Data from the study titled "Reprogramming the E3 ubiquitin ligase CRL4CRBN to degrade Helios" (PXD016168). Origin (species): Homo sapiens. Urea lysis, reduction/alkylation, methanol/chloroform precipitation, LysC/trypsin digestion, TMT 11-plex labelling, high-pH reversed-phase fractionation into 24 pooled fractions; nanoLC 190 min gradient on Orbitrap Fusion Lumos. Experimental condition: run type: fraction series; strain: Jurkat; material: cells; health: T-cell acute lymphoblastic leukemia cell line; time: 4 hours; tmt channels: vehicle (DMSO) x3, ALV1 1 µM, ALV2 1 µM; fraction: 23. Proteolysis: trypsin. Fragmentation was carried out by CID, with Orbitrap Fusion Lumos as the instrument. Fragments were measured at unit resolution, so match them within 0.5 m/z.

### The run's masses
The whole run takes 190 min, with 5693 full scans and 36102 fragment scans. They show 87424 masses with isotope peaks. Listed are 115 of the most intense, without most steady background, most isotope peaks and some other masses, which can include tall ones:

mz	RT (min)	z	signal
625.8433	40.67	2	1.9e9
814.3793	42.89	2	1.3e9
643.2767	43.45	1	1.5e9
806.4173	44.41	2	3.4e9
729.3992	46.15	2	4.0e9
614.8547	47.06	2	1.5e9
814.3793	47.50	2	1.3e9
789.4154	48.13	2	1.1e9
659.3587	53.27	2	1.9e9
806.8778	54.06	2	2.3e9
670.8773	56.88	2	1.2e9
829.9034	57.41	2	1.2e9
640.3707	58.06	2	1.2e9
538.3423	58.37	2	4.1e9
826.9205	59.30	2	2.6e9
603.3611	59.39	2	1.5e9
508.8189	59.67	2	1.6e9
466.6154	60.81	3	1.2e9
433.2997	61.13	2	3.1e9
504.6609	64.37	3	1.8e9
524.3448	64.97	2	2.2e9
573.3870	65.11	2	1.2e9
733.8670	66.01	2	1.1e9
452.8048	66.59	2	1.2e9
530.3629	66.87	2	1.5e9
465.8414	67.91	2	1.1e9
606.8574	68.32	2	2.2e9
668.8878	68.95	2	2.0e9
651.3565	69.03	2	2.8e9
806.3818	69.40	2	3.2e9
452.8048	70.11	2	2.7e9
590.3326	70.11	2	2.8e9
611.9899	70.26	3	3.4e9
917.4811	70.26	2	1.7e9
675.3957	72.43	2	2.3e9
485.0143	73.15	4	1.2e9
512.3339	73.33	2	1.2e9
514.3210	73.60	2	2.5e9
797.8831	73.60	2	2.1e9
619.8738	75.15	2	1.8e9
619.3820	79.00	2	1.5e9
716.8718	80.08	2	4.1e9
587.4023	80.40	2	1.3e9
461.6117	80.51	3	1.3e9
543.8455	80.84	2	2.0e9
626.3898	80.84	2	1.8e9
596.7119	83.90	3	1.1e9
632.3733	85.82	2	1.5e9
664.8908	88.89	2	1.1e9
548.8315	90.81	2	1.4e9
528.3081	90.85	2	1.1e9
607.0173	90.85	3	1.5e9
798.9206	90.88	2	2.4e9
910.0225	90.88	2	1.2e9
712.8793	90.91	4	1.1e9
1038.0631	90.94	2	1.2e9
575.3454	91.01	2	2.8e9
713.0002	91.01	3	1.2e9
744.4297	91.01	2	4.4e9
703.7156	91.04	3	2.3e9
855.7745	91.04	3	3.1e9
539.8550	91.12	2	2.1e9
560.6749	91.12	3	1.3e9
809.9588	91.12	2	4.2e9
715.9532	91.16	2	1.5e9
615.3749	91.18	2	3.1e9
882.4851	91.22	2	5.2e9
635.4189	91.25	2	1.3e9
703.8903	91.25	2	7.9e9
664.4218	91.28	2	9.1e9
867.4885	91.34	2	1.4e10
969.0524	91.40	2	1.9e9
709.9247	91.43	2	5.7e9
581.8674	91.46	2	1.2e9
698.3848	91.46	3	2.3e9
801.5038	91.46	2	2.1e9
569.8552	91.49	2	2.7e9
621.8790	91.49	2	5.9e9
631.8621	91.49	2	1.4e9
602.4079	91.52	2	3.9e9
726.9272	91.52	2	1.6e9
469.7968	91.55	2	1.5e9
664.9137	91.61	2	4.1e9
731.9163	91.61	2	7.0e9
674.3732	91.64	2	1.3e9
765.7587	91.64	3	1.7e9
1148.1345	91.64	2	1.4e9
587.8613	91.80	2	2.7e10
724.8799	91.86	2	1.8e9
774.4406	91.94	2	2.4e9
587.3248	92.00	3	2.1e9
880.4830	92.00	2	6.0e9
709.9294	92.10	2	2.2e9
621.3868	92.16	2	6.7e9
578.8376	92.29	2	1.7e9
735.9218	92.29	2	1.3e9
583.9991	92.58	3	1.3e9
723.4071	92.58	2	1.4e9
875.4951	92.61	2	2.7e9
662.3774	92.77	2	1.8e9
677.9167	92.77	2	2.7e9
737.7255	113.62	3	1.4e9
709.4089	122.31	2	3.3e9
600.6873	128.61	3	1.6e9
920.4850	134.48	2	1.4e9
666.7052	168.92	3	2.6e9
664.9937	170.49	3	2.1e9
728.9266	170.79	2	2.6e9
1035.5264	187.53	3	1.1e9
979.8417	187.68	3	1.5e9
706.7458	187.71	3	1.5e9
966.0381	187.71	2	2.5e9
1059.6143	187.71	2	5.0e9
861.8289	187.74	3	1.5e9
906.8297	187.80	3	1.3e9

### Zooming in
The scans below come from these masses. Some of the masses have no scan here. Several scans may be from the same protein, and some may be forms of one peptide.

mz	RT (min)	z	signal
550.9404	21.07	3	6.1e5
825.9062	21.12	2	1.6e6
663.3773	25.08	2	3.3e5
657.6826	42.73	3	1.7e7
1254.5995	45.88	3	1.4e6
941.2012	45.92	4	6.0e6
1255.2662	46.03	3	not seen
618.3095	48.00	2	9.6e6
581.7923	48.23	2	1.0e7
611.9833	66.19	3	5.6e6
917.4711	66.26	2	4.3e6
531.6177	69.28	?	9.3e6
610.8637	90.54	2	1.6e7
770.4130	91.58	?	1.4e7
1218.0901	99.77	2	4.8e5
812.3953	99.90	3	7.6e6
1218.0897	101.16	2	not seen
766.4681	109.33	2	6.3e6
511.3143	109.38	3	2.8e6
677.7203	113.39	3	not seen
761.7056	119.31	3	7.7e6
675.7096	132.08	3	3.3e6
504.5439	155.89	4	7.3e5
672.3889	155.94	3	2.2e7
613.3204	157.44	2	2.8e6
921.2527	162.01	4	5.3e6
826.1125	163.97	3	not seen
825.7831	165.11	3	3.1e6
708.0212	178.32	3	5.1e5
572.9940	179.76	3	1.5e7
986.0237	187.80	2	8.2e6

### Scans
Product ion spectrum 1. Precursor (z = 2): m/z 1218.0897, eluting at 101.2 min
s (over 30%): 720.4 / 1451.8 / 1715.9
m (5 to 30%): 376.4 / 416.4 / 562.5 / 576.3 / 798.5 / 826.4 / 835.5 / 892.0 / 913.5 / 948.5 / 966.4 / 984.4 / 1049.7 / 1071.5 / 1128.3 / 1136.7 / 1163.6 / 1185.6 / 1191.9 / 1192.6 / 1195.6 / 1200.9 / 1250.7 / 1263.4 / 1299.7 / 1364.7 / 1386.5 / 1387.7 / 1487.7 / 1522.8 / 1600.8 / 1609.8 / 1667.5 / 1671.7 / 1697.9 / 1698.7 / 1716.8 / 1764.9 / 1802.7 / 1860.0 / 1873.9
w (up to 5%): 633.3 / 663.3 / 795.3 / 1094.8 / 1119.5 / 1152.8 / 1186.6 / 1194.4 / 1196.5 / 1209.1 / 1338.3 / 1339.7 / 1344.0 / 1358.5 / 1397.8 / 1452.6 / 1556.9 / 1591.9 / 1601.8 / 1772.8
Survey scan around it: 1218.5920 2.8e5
Peak assignments: 376.4 = y1, 416.4 = b1, 562.5 = y2, 576.3 = b2, 633.3 = y3, 663.3 = b3, 720.4 = y4, 798.5 = a4, 826.4 = b4, 835.5 = y5, 913.5 = b5, 948.5 = y6, 966.4 = b6-H2O, 984.4 = b6, 1049.7 = y7, 1071.5 = b7, 1136.7 = y8, 1185.6 = b8, 1186.6 = b8 13C, 1209.1 = precursor-H2O++, 1250.7 = y9, 1299.7 = b9, 1364.7 = y10, 1451.8 = y11, 1452.6 = y11 13C, 1487.7 = b11, 1522.8 = y12, 1591.9 = y13-H2O, 1600.8 = b12, 1601.8 = b12 13C, 1609.8 = y13, 1697.9 = b13-H2O, 1698.7 = b13-NH3, 1715.9 = b13, 1716.8 = b13 13C, 1772.8 = y14, 1860.0 = y15, 1873.9 = b15
Top candidate: (tmt)-WC(cam)SYSASNNSTIDSAWK(tmt), very high

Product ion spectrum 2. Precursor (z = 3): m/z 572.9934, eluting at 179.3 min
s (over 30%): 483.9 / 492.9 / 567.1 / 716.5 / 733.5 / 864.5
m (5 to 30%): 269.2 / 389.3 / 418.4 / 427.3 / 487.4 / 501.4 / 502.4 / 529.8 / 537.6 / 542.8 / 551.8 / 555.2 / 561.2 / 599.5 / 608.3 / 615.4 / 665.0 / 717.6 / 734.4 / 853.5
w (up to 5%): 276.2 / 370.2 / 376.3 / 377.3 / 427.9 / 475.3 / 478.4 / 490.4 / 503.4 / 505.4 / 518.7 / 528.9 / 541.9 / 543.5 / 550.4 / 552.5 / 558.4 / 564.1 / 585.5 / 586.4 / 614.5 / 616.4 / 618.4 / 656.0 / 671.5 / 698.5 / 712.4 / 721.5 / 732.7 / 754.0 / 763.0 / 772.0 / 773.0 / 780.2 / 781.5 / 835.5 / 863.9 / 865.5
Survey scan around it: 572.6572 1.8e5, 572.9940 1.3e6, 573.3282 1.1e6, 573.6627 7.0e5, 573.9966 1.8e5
Peak assignments: 276.2 = y2, 389.3 = y3, 418.4 = y7-H2O++, 427.3 = y7++, 483.9 = y8-H2O++, 490.4 = b2, 492.9 = y8++, 501.4 = b6++, 502.4 = y4, 503.4 = y4 13C, 542.8 = b7-H2O++, 550.4 = y9++, 551.8 = b7++, 567.1 = precursor-H2O+++, 599.5 = b8-H2O++, 608.3 = b8++, 614.5 = y10++, 615.4 = y5, 616.4 = y5 13C, 618.4 = b3, 665.0 = b9++, 698.5 = y6-H2O, 716.5 = y6, 717.6 = y6 13C, 721.5 = b10++, 733.5 = b4, 734.4 = b4 13C, 772.0 = b11++, 835.5 = y7-H2O, 853.5 = y7, 864.5 = b5, 865.5 = b5 13C
Top candidate: (tmt)-FLQDMHTLLLTR, very high

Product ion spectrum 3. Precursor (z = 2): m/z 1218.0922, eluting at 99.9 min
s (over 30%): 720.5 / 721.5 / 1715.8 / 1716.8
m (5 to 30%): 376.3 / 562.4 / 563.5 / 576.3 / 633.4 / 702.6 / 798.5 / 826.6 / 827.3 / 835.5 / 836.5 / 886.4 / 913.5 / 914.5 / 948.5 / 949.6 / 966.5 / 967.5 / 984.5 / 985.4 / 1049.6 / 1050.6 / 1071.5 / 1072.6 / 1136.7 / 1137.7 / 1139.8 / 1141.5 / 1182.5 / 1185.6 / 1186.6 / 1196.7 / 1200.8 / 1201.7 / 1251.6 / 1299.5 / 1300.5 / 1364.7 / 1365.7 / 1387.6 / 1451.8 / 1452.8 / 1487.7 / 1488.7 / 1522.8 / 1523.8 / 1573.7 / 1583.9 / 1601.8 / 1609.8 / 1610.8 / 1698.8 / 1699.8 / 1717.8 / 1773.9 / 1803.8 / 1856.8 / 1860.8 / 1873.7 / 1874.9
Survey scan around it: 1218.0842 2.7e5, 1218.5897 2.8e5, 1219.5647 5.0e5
Same precursor as scan 1. Recurring here: that scan's y5, y6, y7, y8, y10, y11, y12 and y13.
Peak assignments: 376.3 = y1, 562.4 = y2, 563.5 = y2 13C, 576.3 = b2, 633.4 = y3, 702.6 = y4-H2O, 720.5 = y4, 721.5 = y4 13C, 798.5 = a4, 826.6 = b4, 835.5 = y5, 836.5 = y5 13C, 913.5 = b5, 914.5 = b5 13C, 948.5 = y6, 966.5 = b6-H2O, 984.5 = b6, 985.4 = b6 13C, 1049.6 = y7, 1071.5 = b7, 1072.6 = b7 13C, 1136.7 = y8, 1185.6 = b8, 1186.6 = b8 13C, 1299.5 = b9, 1364.7 = y10, 1451.8 = y11, 1452.8 = y11 13C, 1487.7 = b11, 1488.7 = b11 13C, 1522.8 = y12, 1609.8 = y13, 1698.8 = b13-NH3, 1715.8 = b13, 1856.8 = b15-NH3
Top candidate: (tmt)-WC(cam)SYSASNNSTIDSAWK(tmt), very high

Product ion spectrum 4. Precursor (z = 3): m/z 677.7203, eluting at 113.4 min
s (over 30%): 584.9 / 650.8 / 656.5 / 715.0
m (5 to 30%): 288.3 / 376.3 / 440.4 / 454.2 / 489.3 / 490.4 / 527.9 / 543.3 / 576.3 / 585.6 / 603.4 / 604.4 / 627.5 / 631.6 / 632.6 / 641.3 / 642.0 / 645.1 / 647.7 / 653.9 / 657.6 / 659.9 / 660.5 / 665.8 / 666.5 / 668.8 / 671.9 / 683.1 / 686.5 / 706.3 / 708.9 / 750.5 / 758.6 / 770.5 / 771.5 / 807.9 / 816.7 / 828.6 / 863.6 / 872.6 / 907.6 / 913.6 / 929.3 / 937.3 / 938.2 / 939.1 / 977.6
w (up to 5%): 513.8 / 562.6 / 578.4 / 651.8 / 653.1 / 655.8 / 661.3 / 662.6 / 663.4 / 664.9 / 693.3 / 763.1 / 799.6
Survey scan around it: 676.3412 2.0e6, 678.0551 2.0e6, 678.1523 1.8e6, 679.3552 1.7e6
Peak assignments: 376.3 = y1, 454.2 = b6++, 489.3 = y6++, 490.4 = y2, 527.9 = b7++, 543.3 = b3, 584.9 = b8++, 603.4 = y3, 604.4 = y3 13C, 631.6 = y8++, 641.3 = b9++, 656.5 = b4, 657.6 = b4 13C, 671.9 = precursor-H2O+++, 715.0 = b10++, 750.5 = y4, 770.5 = b5, 863.6 = y5, 907.6 = b6, 977.6 = y6
Top candidate: (tmt)-EALINHFNLM(ox)INK(tmt), very high

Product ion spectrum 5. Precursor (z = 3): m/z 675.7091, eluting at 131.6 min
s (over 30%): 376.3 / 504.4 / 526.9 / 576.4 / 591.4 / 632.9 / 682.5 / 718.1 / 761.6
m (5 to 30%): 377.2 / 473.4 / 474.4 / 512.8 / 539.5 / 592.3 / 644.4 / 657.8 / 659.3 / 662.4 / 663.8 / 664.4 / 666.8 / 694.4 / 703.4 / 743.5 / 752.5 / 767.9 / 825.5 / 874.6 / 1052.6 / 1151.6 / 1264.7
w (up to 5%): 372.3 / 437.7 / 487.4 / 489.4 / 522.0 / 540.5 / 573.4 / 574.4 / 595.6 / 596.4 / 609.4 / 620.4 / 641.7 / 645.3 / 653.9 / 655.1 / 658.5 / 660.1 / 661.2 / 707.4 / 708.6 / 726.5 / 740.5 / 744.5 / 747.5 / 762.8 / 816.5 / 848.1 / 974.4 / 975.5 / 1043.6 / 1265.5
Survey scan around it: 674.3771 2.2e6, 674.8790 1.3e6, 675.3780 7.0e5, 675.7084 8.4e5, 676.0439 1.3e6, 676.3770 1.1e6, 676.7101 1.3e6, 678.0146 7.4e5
Peak assignments: 376.3 = y1, 504.4 = y2, 526.9 = b7++, 573.4 = y3-H2O, 576.4 = b8++, 591.4 = y3, 592.3 = y3 13C, 632.9 = b9++, 644.4 = y4-H2O, 645.3 = y4-H2O 13C, 658.5 = y10++, 662.4 = y4, 682.5 = b10++, 718.1 = b11++, 743.5 = y5-H2O, 752.5 = b12-H2O++, 761.6 = y5 or b12++, 767.9 = y12++, 874.6 = y6, 1052.6 = b7, 1151.6 = b8, 1264.7 = b9, 1265.5 = b9 13C
Top candidate: (tmt)-FDM(ox)AENVVIVASQK(tmt), very high

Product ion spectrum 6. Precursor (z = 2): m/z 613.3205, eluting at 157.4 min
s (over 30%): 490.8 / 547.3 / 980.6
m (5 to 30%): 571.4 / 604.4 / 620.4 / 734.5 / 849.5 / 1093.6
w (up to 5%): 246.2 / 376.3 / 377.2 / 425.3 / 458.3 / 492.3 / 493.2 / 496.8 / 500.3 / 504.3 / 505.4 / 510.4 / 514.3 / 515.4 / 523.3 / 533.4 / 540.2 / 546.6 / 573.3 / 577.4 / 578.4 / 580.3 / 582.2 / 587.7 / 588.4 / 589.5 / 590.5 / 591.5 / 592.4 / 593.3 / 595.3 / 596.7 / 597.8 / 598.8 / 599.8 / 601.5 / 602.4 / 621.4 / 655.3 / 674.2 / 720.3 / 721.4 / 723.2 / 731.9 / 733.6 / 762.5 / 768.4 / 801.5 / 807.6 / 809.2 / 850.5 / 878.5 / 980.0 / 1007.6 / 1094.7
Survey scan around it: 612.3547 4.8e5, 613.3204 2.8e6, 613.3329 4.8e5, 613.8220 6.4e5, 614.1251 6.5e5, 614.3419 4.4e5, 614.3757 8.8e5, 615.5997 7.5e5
Peak assignments: 246.2 = y2, 492.3 = y4, 493.2 = y4 13C, 571.4 = b3, 604.4 = precursor-H2O++, 655.3 = y5, 734.5 = b4, 849.5 = b5, 980.6 = b6, 1093.6 = b7, 1094.7 = b7 13C
Top candidate: (tmt)-EVIYDMLN, very high

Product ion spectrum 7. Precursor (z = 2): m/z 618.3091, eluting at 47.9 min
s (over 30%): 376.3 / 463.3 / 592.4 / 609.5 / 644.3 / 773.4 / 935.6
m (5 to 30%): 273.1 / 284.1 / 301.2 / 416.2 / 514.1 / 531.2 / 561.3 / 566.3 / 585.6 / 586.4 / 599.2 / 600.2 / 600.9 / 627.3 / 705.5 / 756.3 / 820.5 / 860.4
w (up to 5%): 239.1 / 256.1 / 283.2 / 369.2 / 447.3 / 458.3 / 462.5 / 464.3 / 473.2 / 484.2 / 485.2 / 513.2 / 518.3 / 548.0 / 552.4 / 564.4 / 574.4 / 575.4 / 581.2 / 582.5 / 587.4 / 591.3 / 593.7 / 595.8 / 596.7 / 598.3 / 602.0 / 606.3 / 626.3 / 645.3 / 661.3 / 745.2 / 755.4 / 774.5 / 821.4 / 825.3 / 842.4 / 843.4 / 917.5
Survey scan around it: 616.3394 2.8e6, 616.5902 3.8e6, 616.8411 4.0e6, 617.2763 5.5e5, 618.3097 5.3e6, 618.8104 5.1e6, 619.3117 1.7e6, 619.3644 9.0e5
Peak assignments: 273.1 = a2, 283.2 = b2-H2O, 284.1 = b2-NH3, 301.2 = b2, 376.3 = y1, 416.2 = b3, 463.3 = y2, 464.3 = y2 13C, 513.2 = b4-H2O, 514.1 = b4-NH3, 531.2 = b4, 561.3 = y7++, 574.4 = y3-H2O, 592.4 = y3, 609.5 = precursor-H2O++, 626.3 = b5-H2O, 627.3 = b5-NH3, 644.3 = b5, 645.3 = b5 13C, 705.5 = y4, 755.4 = b6-H2O, 756.3 = b6-NH3, 773.4 = b6, 774.5 = b6 13C, 820.5 = y5, 821.4 = y5 13C, 842.4 = b7-H2O, 843.4 = b7-NH3, 860.4 = b7, 917.5 = y6-H2O, 935.6 = y6
Top candidate: NWDDIESK(tmt), very high

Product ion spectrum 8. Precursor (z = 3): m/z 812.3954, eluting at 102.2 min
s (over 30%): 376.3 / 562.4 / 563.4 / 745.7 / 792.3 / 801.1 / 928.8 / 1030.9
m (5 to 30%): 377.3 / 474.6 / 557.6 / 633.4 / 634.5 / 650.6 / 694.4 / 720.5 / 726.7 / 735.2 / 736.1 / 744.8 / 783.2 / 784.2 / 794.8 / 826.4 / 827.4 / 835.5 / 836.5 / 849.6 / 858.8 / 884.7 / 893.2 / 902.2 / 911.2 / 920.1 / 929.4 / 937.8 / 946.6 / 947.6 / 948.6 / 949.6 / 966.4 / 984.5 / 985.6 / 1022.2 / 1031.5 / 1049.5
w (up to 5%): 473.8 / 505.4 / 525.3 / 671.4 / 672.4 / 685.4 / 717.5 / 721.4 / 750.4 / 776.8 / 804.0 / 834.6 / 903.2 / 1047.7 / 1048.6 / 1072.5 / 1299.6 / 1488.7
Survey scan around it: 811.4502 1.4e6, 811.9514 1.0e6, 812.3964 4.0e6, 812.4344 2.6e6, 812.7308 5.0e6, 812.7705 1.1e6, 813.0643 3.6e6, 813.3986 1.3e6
The same neutral mass as scan 1, in a different charge state. Shared peaks include scan 1's b9, y1, y2, y3, y4, y5, y6 and y7.
Peak assignments: 376.3 = y1, 377.3 = y1 13C, 525.3 = y7++, 562.4 = y2, 563.4 = y2 13C, 633.4 = y3, 650.6 = b9++, 717.5 = y11-H2O++, 720.5 = y4, 721.4 = y4 13C, 726.7 = y11++, 744.8 = b11++, 801.1 = b12++, 826.4 = b4, 827.4 = b4 13C, 835.5 = y5, 836.5 = y5 13C, 849.6 = b13-H2O++, 858.8 = b13++, 902.2 = b14++, 928.8 = b15-H2O++, 937.8 = b15++, 948.6 = y6, 949.6 = y6 13C, 984.5 = b6, 1030.9 = b16++, 1031.5 = y7-H2O, 1049.5 = y7, 1299.6 = b9
Top candidate: (tmt)-WC(cam)SYSASNNSTIDSAWK(tmt), very high

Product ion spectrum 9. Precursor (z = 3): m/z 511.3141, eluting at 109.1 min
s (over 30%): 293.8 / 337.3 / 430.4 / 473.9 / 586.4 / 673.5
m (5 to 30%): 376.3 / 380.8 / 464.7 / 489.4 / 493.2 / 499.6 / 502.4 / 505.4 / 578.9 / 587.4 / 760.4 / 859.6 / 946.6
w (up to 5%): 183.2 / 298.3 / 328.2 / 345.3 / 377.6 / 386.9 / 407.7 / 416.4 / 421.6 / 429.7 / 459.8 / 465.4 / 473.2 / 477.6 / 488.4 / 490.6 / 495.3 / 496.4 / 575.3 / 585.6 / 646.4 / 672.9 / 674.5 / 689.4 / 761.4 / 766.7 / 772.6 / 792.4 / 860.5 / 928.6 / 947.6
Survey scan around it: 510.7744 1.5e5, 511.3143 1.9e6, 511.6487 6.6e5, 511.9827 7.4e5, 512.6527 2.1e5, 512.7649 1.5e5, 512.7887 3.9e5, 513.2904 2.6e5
Peak assignments: 293.8 = y3++, 337.3 = y4++, 376.3 = y1, 380.8 = b5++, 386.9 = y5++, 416.4 = a2, 430.4 = b6++, 464.7 = b7-H2O++, 473.9 = b7++, 489.4 = y2, 490.6 = y2 13C, 505.4 = precursor-H2O+++, 578.9 = b9++, 586.4 = y3, 587.4 = y3 13C, 673.5 = y4, 674.5 = y4 13C, 689.4 = b4, 760.4 = b5, 761.4 = b5 13C, 772.6 = y5, 859.6 = b6, 860.5 = b6 13C, 946.6 = b7, 947.6 = b7 13C
Top candidate: (tmt)-TLMNAVSPLK(tmt), very high

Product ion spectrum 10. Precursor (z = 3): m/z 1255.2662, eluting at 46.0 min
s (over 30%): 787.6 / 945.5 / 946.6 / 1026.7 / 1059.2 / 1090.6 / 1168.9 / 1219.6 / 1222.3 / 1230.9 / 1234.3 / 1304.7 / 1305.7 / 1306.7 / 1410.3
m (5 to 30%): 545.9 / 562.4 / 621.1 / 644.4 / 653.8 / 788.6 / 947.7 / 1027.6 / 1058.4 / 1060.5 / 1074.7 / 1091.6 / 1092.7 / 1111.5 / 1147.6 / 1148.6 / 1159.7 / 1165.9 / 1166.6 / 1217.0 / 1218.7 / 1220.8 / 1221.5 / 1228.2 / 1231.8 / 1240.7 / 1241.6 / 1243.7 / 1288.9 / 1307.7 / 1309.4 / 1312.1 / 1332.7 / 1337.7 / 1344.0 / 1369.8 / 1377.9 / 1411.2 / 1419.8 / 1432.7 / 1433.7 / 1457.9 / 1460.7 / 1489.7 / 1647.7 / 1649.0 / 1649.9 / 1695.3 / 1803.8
Peak assignments: 545.9 = b7++, 562.4 = y3, 644.4 = b3, 787.6 = y5, 945.5 = y7, 1058.4 = b17++, 1060.5 = y8, 1090.6 = b7, 1091.6 = b7 13C, 1147.6 = y9, 1148.6 = y9 13C, 1165.9 = y21++, 1218.7 = y10, 1304.7 = b9, 1305.7 = b9 13C, 1432.7 = b10, 1433.7 = b10 13C
Top candidate: (tmt)-REESPM(ox)DVDQPSPSAQDTQSIASDGTPQGEK(tmt) picked at isotope +2, moderate

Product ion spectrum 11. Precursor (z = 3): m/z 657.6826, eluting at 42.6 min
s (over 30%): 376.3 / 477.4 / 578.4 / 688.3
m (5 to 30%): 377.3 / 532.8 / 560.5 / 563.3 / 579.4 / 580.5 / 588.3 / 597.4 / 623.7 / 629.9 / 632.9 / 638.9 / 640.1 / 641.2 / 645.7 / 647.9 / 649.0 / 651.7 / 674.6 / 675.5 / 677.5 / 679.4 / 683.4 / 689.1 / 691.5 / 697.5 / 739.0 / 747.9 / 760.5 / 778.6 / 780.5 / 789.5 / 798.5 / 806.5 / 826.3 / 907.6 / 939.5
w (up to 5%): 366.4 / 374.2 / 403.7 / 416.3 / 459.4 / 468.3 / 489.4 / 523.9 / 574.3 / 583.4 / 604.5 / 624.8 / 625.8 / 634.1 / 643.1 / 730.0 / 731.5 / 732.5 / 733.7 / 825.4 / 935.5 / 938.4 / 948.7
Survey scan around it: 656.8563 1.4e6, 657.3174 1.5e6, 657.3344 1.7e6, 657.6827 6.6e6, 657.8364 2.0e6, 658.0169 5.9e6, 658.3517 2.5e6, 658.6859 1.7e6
Peak assignments: 376.3 = y1, 377.3 = y1 13C, 468.3 = b6++, 477.4 = y2, 532.8 = b7++, 560.5 = y3-H2O, 578.4 = y3, 579.4 = y3 13C, 583.4 = y8++, 597.4 = b8++, 638.9 = b9-H2O++ or y12+++, 647.9 = b9++, 651.7 = precursor-H2O+++, 677.5 = y4, 688.3 = b10-H2O++, 691.5 = b4, 697.5 = b10++, 739.0 = b11-H2O++, 747.9 = b11++, 760.5 = y5-H2O, 778.6 = y5, 798.5 = b12++, 806.5 = b5, 907.6 = y6, 935.5 = b6
Top candidate: GEFK(tmt)DEEETVTTK(tmt), very high

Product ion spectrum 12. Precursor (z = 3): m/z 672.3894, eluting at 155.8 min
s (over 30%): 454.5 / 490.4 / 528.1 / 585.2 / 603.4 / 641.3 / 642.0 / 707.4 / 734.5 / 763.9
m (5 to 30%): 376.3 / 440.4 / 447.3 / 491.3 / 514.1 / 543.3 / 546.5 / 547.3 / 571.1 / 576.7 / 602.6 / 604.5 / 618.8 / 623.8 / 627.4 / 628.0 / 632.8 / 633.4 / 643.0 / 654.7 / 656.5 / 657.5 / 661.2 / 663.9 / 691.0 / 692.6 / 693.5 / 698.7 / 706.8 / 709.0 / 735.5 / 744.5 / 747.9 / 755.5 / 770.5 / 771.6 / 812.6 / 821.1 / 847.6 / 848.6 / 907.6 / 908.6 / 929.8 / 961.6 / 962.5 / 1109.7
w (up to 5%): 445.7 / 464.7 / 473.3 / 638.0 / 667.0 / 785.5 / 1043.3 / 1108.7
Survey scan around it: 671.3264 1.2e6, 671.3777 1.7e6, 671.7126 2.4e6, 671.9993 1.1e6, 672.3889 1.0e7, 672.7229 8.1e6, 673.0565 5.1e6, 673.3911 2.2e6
Compared with scan 4, the neutral mass is about 15.99 Da lighter. Recurring here: that scan's b6, b6++, b7++, b8++, b9++, y1, y2 and y3. Moved by the same mass, divided by the ion's charge: that scan's b10++ to 706.8, y4 to 734.5, y5 to 847.6, y6 to 961.6.
Peak assignments: 376.3 = y1, 454.5 = b6++, 473.3 = y2-NH3, 490.4 = y2, 491.3 = y2 13C, 528.1 = b7++, 543.3 = b3, 585.2 = b8++, 603.4 = y3, 604.5 = y3 13C, 641.3 = b9++, 656.5 = b4, 706.8 = b10++, 734.5 = y4, 735.5 = y4 13C, 763.9 = b11++, 770.5 = b5, 847.6 = y5, 907.6 = b6, 961.6 = y6, 1108.7 = y7
Top candidate: (tmt)-EALINHFNLMINK(tmt), very high

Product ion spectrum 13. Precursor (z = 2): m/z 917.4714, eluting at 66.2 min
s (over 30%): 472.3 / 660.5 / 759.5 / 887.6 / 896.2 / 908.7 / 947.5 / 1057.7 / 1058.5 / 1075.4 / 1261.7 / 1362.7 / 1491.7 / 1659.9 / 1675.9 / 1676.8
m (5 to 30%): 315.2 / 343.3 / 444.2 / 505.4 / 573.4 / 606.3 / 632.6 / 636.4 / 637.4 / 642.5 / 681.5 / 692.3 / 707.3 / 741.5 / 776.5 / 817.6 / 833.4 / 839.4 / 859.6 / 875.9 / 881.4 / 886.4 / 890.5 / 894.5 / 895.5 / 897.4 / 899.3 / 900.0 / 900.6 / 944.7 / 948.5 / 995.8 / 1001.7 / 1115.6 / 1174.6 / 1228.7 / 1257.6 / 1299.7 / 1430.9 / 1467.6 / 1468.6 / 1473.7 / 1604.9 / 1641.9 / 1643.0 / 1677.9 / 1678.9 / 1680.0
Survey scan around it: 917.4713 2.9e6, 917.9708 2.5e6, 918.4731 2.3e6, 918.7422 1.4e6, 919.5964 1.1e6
Peak assignments: 315.2 = a1, 343.3 = b1, 444.2 = a2, 472.3 = b2, 573.4 = b3, 606.3 = y5, 642.5 = b4-H2O, 660.5 = b4, 741.5 = b5-H2O, 759.5 = b5, 776.5 = y7, 833.4 = y8, 859.6 = a6, 887.6 = b6, 890.5 = y9, 908.7 = precursor-H2O++, 944.7 = b7, 947.5 = y10, 948.5 = y10 13C, 1001.7 = b8, 1058.5 = b9, 1075.4 = y11, 1115.6 = b10, 1174.6 = y12, 1228.7 = b11, 1261.7 = y13, 1299.7 = b12, 1362.7 = y14, 1430.9 = b13, 1473.7 = y15-H2O, 1491.7 = y15, 1641.9 = b15-H2O, 1643.0 = b15-H2O 13C, 1659.9 = b15
Top candidate: (tmt)-LETSVQGGGGLAMNDR, very high

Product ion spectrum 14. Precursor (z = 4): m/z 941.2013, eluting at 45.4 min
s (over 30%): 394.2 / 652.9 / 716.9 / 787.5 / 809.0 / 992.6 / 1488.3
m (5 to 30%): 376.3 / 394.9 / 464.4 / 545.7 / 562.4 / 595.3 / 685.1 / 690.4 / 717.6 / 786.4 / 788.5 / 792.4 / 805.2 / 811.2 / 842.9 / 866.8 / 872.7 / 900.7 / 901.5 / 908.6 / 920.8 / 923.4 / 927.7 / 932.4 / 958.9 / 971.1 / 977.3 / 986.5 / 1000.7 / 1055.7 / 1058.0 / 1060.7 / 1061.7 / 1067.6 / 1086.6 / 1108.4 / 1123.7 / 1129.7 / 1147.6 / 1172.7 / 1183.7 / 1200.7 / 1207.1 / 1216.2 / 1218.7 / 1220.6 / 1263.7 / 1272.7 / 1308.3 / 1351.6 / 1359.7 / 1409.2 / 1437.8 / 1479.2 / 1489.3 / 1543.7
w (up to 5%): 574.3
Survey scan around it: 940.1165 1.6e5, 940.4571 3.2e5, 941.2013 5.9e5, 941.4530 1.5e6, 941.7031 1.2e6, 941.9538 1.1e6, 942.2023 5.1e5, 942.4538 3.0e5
Peak assignments: 376.3 = y1, 394.2 = y5++, 545.7 = b7++, 562.4 = y3, 574.3 = y9++, 595.3 = b8++, 652.9 = b9++, 690.4 = y4, 716.9 = b10++, 787.5 = y5, 788.5 = y5 13C, 809.0 = b12++, 927.7 = b15-H2O++ or y7-H2O, 1000.7 = b16++, 1058.0 = b17++, 1060.7 = y8, 1147.6 = y9, 1172.7 = b19++, 1200.7 = y10-H2O, 1207.1 = b20-H2O++, 1216.2 = b20++, 1218.7 = y10, 1220.6 = y22-H2O++, 1263.7 = b21-H2O++, 1272.7 = b21++, 1308.3 = b22++, 1351.6 = b23++, 1409.2 = b24++, 1437.8 = b25++, 1479.2 = b26-H2O++, 1488.3 = b26++
Top candidate: (tmt)-REESPM(ox)DVDQPSPSAQDTQSIASDGTPQGEK(tmt), very high

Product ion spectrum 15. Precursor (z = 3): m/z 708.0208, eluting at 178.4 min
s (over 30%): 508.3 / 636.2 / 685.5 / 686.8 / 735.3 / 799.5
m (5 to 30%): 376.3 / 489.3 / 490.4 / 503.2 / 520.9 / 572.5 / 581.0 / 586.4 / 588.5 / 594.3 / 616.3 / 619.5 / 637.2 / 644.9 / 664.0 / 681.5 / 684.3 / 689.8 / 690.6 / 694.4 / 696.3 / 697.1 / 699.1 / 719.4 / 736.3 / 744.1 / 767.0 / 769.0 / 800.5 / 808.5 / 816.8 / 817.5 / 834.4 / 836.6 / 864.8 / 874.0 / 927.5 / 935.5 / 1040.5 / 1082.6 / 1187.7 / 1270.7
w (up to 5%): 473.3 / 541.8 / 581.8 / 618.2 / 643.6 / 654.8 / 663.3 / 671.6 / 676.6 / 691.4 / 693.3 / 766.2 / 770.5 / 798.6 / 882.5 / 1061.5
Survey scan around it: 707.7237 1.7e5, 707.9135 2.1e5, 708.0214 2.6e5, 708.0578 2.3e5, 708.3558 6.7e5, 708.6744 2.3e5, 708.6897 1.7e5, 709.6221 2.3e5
Peak assignments: 508.3 = y4, 520.9 = b7++, 541.8 = y9++, 594.3 = b8++, 618.2 = y5-H2O, 636.2 = b9-H2O++ or y5, 644.9 = b9++, 685.5 = b10-H2O++, 694.4 = b4-H2O or b10++, 697.1 = y12-H2O++, 735.3 = y6, 736.3 = y6 13C, 744.1 = b11++, 817.5 = y7-NH3, 834.4 = y7, 927.5 = b6, 935.5 = y8, 1040.5 = b7, 1082.6 = y9, 1187.7 = b8, 1270.7 = b9-H2O
Top candidate: (tmt)-FGYDTNLFTVVQGEM(ox)R, high

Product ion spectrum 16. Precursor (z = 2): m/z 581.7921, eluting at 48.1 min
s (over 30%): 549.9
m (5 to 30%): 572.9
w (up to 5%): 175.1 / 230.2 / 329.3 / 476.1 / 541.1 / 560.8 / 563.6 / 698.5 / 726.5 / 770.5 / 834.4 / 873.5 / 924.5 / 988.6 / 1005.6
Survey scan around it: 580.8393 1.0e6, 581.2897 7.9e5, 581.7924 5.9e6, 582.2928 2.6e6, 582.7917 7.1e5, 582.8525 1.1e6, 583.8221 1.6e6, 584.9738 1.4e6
Peak assignments: 175.1 = y1, 329.3 = b1, 572.9 = precursor-H2O++, 726.5 = b4, 834.4 = y6, 873.5 = b5, 988.6 = b6
Top candidate: (tmt)-VFSYM(ox)DR, high

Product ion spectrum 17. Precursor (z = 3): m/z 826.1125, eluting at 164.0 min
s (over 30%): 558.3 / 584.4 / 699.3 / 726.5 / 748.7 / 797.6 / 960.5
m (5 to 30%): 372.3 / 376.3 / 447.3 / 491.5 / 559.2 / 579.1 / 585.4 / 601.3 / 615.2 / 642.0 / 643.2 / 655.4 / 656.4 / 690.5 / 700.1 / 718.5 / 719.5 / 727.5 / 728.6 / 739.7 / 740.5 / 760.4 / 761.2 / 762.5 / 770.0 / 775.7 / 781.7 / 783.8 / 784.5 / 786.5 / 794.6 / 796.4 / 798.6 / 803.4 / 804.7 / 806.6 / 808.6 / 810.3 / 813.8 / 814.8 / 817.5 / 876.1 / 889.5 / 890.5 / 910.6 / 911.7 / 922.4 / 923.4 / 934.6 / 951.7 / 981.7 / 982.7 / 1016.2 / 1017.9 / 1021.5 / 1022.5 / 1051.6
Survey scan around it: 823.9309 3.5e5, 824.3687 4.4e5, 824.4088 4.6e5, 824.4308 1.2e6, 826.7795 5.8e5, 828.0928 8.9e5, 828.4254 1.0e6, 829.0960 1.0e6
Peak assignments: 372.3 = b2, 376.3 = y1, 447.3 = y2, 491.5 = y8++, 558.3 = b4, 559.2 = b4 13C, 584.4 = y3, 642.0 = b10++, 655.4 = y4, 656.4 = y4 13C, 699.3 = b11++, 726.5 = y5, 727.5 = y5 13C, 748.7 = b12++, 762.5 = b6, 797.6 = y6, 798.6 = y6 13C, 876.1 = b15++, 910.6 = y7, 922.4 = b7, 981.7 = y8, 982.7 = y8 13C, 1017.9 = y17++, 1021.5 = b8, 1022.5 = b8 13C
Top candidate: (tmt)-AAAN(deam)GFC(cam)VFNNVAIAAAHAK(tmt), high

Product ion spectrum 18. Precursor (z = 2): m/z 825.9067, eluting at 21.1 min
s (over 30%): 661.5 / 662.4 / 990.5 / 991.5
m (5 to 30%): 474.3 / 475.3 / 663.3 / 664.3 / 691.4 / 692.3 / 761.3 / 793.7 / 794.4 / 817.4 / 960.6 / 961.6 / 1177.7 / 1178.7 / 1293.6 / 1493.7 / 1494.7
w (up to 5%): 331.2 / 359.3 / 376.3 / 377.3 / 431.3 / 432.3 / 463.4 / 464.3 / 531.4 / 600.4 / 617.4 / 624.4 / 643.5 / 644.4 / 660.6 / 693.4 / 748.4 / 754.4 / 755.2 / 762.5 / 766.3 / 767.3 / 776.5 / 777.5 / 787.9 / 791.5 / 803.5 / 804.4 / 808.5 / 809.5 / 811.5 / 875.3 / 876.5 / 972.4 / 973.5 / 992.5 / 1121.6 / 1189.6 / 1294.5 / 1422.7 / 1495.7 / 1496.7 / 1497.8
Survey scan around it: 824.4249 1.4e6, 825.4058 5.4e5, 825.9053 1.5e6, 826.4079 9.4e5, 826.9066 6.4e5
Peak assignments: 331.2 = a1, 359.3 = b1, 376.3 = y1, 463.4 = y2, 464.3 = y2 13C, 474.3 = b2, 475.3 = b2 13C, 531.4 = b3, 643.5 = y4-H2O, 661.5 = y4, 691.4 = b4, 776.5 = y5, 875.3 = b6, 960.6 = y7, 972.4 = b7-H2O, 990.5 = b7, 1177.7 = y9
Top candidate: (tmt)-EDGC(cam)PSDPTSK(tmt), very high

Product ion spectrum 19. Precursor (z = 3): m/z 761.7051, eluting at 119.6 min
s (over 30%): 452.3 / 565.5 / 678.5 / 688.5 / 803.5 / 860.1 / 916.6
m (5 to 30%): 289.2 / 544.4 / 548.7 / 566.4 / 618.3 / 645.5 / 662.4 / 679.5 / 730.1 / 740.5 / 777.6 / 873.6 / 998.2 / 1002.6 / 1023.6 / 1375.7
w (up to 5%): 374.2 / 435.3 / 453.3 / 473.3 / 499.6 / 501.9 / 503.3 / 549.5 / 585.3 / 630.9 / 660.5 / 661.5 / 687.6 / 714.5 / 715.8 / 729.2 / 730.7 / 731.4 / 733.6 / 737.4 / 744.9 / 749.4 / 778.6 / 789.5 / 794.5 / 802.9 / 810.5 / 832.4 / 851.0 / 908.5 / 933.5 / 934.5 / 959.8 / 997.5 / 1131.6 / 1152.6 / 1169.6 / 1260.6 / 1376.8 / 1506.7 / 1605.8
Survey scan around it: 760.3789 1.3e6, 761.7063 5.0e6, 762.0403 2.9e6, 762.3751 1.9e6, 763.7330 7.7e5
Peak assignments: 289.2 = y2, 435.3 = y3-NH3, 452.3 = y3, 453.3 = y3 13C, 473.3 = b2, 544.4 = b3, 565.5 = y4, 630.9 = b9++, 645.5 = b4, 660.5 = y5-H2O, 661.5 = y5-NH3, 678.5 = y5, 679.5 = y5 13C, 688.5 = b10++, 740.5 = b5-H2O, 744.9 = b11-H2O++, 777.6 = y6, 778.6 = y6 13C, 794.5 = b12-H2O++, 803.5 = b12++, 851.0 = b13-H2O++, 860.1 = b13++, 873.6 = b6, 908.5 = y7, 916.6 = b14++, 998.2 = b15++, 1002.6 = b7, 1023.6 = y8, 1131.6 = b8, 1152.6 = y9, 1260.6 = b9, 1375.7 = b10, 1376.8 = b10 13C, 1506.7 = b11, 1605.8 = b12
Top candidate: (tmt)-QDATLDEEEDMVIIYNR, very high

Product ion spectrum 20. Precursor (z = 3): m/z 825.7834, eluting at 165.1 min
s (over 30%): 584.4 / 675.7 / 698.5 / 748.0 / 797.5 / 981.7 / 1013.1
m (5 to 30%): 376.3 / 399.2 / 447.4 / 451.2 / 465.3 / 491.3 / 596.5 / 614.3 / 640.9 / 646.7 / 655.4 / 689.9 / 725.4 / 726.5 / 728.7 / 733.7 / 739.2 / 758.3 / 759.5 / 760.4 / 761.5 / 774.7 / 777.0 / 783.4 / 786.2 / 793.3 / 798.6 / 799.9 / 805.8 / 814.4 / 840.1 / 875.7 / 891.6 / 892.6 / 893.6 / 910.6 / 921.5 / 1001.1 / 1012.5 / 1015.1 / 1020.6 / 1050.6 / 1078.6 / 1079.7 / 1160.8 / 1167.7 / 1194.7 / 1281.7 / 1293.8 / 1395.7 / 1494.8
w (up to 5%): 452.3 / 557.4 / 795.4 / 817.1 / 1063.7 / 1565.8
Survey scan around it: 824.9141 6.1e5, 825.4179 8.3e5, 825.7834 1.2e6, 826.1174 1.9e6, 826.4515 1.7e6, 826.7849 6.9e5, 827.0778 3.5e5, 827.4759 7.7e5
Compared with scan 17, this peptide measures about 0.99 Da lighter. The peaks in common include that scan's y2, y3, y4, y5, y6, y7, y8 and y8++.
Peak assignments: 376.3 = y1, 447.4 = y2, 491.3 = y8++, 557.4 = b4, 584.4 = y3, 596.5 = b5-H2O, 614.3 = b5, 655.4 = y4, 698.5 = b11++, 726.5 = y5, 728.7 = y12++, 748.0 = b12++, 761.5 = b6, 783.4 = b13++, 797.5 = y6, 798.6 = y6 13C, 840.1 = b14++, 875.7 = b15++, 892.6 = y7-H2O, 910.6 = y7, 921.5 = b7, 981.7 = y8, 1015.1 = b18++, 1020.6 = b8, 1050.6 = b19++, 1063.7 = y9-NH3, 1167.7 = b9, 1194.7 = y10, 1281.7 = b10, 1395.7 = b11, 1494.8 = b12, 1565.8 = b13
Top candidate: (tmt)-AAANGFC(cam)VFNNVAIAAAHAK(tmt), very high

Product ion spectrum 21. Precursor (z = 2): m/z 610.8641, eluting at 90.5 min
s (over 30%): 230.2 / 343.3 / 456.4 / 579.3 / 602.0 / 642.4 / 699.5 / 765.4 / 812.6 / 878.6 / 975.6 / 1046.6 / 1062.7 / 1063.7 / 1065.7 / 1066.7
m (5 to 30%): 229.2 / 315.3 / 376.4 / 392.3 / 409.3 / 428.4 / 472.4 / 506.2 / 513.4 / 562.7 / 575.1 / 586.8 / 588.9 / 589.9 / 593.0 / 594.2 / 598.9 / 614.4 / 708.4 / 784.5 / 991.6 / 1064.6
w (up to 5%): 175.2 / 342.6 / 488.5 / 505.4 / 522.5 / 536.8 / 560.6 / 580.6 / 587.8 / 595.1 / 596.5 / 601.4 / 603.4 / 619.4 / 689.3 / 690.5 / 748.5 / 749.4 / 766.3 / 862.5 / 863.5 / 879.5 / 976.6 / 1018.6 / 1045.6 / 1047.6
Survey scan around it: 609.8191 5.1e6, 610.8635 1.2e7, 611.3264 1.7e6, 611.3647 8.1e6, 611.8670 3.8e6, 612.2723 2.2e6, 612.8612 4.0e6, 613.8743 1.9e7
Peak assignments: 175.2 = y1, 229.2 = y2-NH3, 315.3 = a1, 343.3 = b1, 392.3 = y3-NH3, 409.3 = y3, 428.4 = a2, 456.4 = b2, 505.4 = y4-NH3, 513.4 = b3, 579.3 = y5, 602.0 = precursor-H2O++, 614.4 = a4, 642.4 = b4, 699.5 = b5, 708.4 = y6, 765.4 = y7, 766.3 = y7 13C, 784.5 = a6, 812.6 = b6, 878.6 = y8, 879.5 = y8 13C, 975.6 = b7, 976.6 = b7 13C, 1046.6 = b8, 1047.6 = b8 13C
Top candidate: (tmt)-LLGEGIYAR, very high

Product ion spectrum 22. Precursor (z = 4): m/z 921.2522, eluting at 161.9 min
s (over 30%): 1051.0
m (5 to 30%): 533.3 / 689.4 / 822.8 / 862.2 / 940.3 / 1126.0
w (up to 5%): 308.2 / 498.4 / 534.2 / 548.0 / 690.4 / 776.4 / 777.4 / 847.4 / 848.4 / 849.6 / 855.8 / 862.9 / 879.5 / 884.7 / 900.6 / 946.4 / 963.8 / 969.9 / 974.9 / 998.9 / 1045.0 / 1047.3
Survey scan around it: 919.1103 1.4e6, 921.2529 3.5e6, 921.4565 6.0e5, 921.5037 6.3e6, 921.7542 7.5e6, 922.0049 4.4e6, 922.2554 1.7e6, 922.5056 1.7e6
Peak assignments: 308.2 = y2, 533.3 = y4, 534.2 = y4 13C, 689.4 = y5, 690.4 = y5 13C, 776.4 = y6, 777.4 = y6 13C, 847.4 = y7, 848.4 = y7 13C, 862.2 = b12++, 1051.0 = b27+++, 1126.0 = b29+++
Top candidate: (tmt)-VETPLLLVVN(deam)GK(tmt)PQGSSSQAVATVASRPQC(cam)E, moderate

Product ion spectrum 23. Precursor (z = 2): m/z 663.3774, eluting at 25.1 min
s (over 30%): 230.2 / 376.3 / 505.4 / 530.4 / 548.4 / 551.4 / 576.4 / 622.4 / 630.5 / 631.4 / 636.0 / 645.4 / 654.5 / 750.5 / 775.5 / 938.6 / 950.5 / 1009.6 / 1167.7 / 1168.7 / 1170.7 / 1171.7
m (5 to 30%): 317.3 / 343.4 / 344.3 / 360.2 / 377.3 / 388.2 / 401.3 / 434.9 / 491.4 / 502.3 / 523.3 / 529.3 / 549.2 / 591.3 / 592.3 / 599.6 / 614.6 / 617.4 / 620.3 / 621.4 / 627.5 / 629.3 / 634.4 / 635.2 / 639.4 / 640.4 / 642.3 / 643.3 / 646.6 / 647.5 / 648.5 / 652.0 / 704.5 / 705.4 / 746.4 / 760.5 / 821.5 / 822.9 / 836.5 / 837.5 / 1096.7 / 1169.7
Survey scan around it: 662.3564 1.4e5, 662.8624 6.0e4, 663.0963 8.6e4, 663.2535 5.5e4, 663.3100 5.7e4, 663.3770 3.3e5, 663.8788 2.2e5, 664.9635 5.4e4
Peak assignments: 317.3 = b1, 360.2 = a2, 376.3 = y1, 377.3 = y1 13C, 388.2 = b2 or y5++, 505.4 = y2, 523.3 = a3, 551.4 = b3, 576.4 = y3, 622.4 = b4, 654.5 = precursor-H2O++, 704.5 = y4, 705.4 = y4 13C, 750.5 = b5, 775.5 = y5, 821.5 = b6, 938.6 = y6, 950.5 = b7, 1009.6 = y7
Top candidate: (tmt)-SAYAQAEK(tmt), very high

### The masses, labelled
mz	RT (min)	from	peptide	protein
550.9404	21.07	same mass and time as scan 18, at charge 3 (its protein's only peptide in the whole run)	(tmt)-EDGC(cam)PSDPTSK(tmt)	ZNF131 (rests on one peptide)
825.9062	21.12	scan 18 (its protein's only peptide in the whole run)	(tmt)-EDGC(cam)PSDPTSK(tmt)	ZNF131 (rests on one peptide)
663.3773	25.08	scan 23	(tmt)-SAYAQAEK(tmt)	TTC5
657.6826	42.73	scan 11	GEFK(tmt)DEEETVTTK(tmt)	CLINT1
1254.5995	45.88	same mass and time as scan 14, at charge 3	(tmt)-REESPM(ox)DVDQPSPSAQDTQSIASDGTPQGEK(tmt)	HUWE1
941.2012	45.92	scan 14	(tmt)-REESPM(ox)DVDQPSPSAQDTQSIASDGTPQGEK(tmt)	HUWE1
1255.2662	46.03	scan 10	(tmt)-REESPM(ox)DVDQPSPSAQDTQSIASDGTPQGEK(tmt) picked at isotope +2 (uncertain)	HUWE1, if the peptide is right
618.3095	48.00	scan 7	NWDDIESK(tmt)	CEP170 (or a close relative)
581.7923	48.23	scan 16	(tmt)-VFSYM(ox)DR	TAP2
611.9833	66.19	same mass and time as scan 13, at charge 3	(tmt)-LETSVQGGGGLAMNDR	LEMD3
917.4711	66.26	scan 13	(tmt)-LETSVQGGGGLAMNDR	LEMD3
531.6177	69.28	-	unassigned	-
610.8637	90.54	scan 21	(tmt)-LLGEGIYAR	AGL
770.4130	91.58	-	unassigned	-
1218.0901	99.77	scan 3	(tmt)-WC(cam)SYSASNNSTIDSAWK(tmt)	HUWE1
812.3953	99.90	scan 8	(tmt)-WC(cam)SYSASNNSTIDSAWK(tmt)	HUWE1
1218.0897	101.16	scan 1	(tmt)-WC(cam)SYSASNNSTIDSAWK(tmt)	HUWE1
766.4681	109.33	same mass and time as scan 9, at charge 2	(tmt)-TLMNAVSPLK(tmt)	WASHC5
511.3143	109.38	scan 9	(tmt)-TLMNAVSPLK(tmt)	WASHC5
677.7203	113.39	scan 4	(tmt)-EALINHFNLM(ox)INK(tmt)	SAMD9
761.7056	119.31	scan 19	(tmt)-QDATLDEEEDMVIIYNR	HS2ST1
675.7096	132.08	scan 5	(tmt)-FDM(ox)AENVVIVASQK(tmt)	HUWE1
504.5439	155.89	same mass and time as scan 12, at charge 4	(tmt)-EALINHFNLMINK(tmt)	SAMD9
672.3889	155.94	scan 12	(tmt)-EALINHFNLMINK(tmt)	SAMD9
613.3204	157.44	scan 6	(tmt)-EVIYDMLN	HUWE1
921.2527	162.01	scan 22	(tmt)-VETPLLLVVN(deam)GK(tmt)PQGSSSQAVATVASRPQC(cam)E (uncertain)	TTC5, if the peptide is right
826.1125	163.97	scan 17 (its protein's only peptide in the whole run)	(tmt)-AAAN(deam)GFC(cam)VFNNVAIAAAHAK(tmt)	HDAC10 (rests on one peptide)
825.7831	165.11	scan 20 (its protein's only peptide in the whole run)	(tmt)-AAANGFC(cam)VFNNVAIAAAHAK(tmt)	HDAC10 (rests on one peptide)
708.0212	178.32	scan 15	(tmt)-FGYDTNLFTVVQGEM(ox)R	CEP170
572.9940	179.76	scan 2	(tmt)-FLQDMHTLLLTR	SAMD9
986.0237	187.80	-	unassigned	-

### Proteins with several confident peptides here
- Scans 1, 3, 5, 6, 8 and 14: 4 peptides of E3 ubiquitin-protein ligase HUWE1 (HUWE1, Q7Z6Z7). These scans cover residues 1627-1643, 1944-1951, 3684-3697 and 3805-3835 of its 4374 residues. Scan 10 may belong here too.
- Scans 2, 4 and 12: 2 peptides of Sterile alpha motif domain-containing protein 9 (SAMD9, Q5K651). These scans cover residues 258-270 and 1027-1038 of its 1589 residues.
- Scans 7 and 15: 2 peptides of Centrosomal protein of 170 kDa (CEP170, Q5SW79). These scans cover residues 89-104 and 1449-1456 of its 1584 residues. 1 of the peptides could also come from a close relative.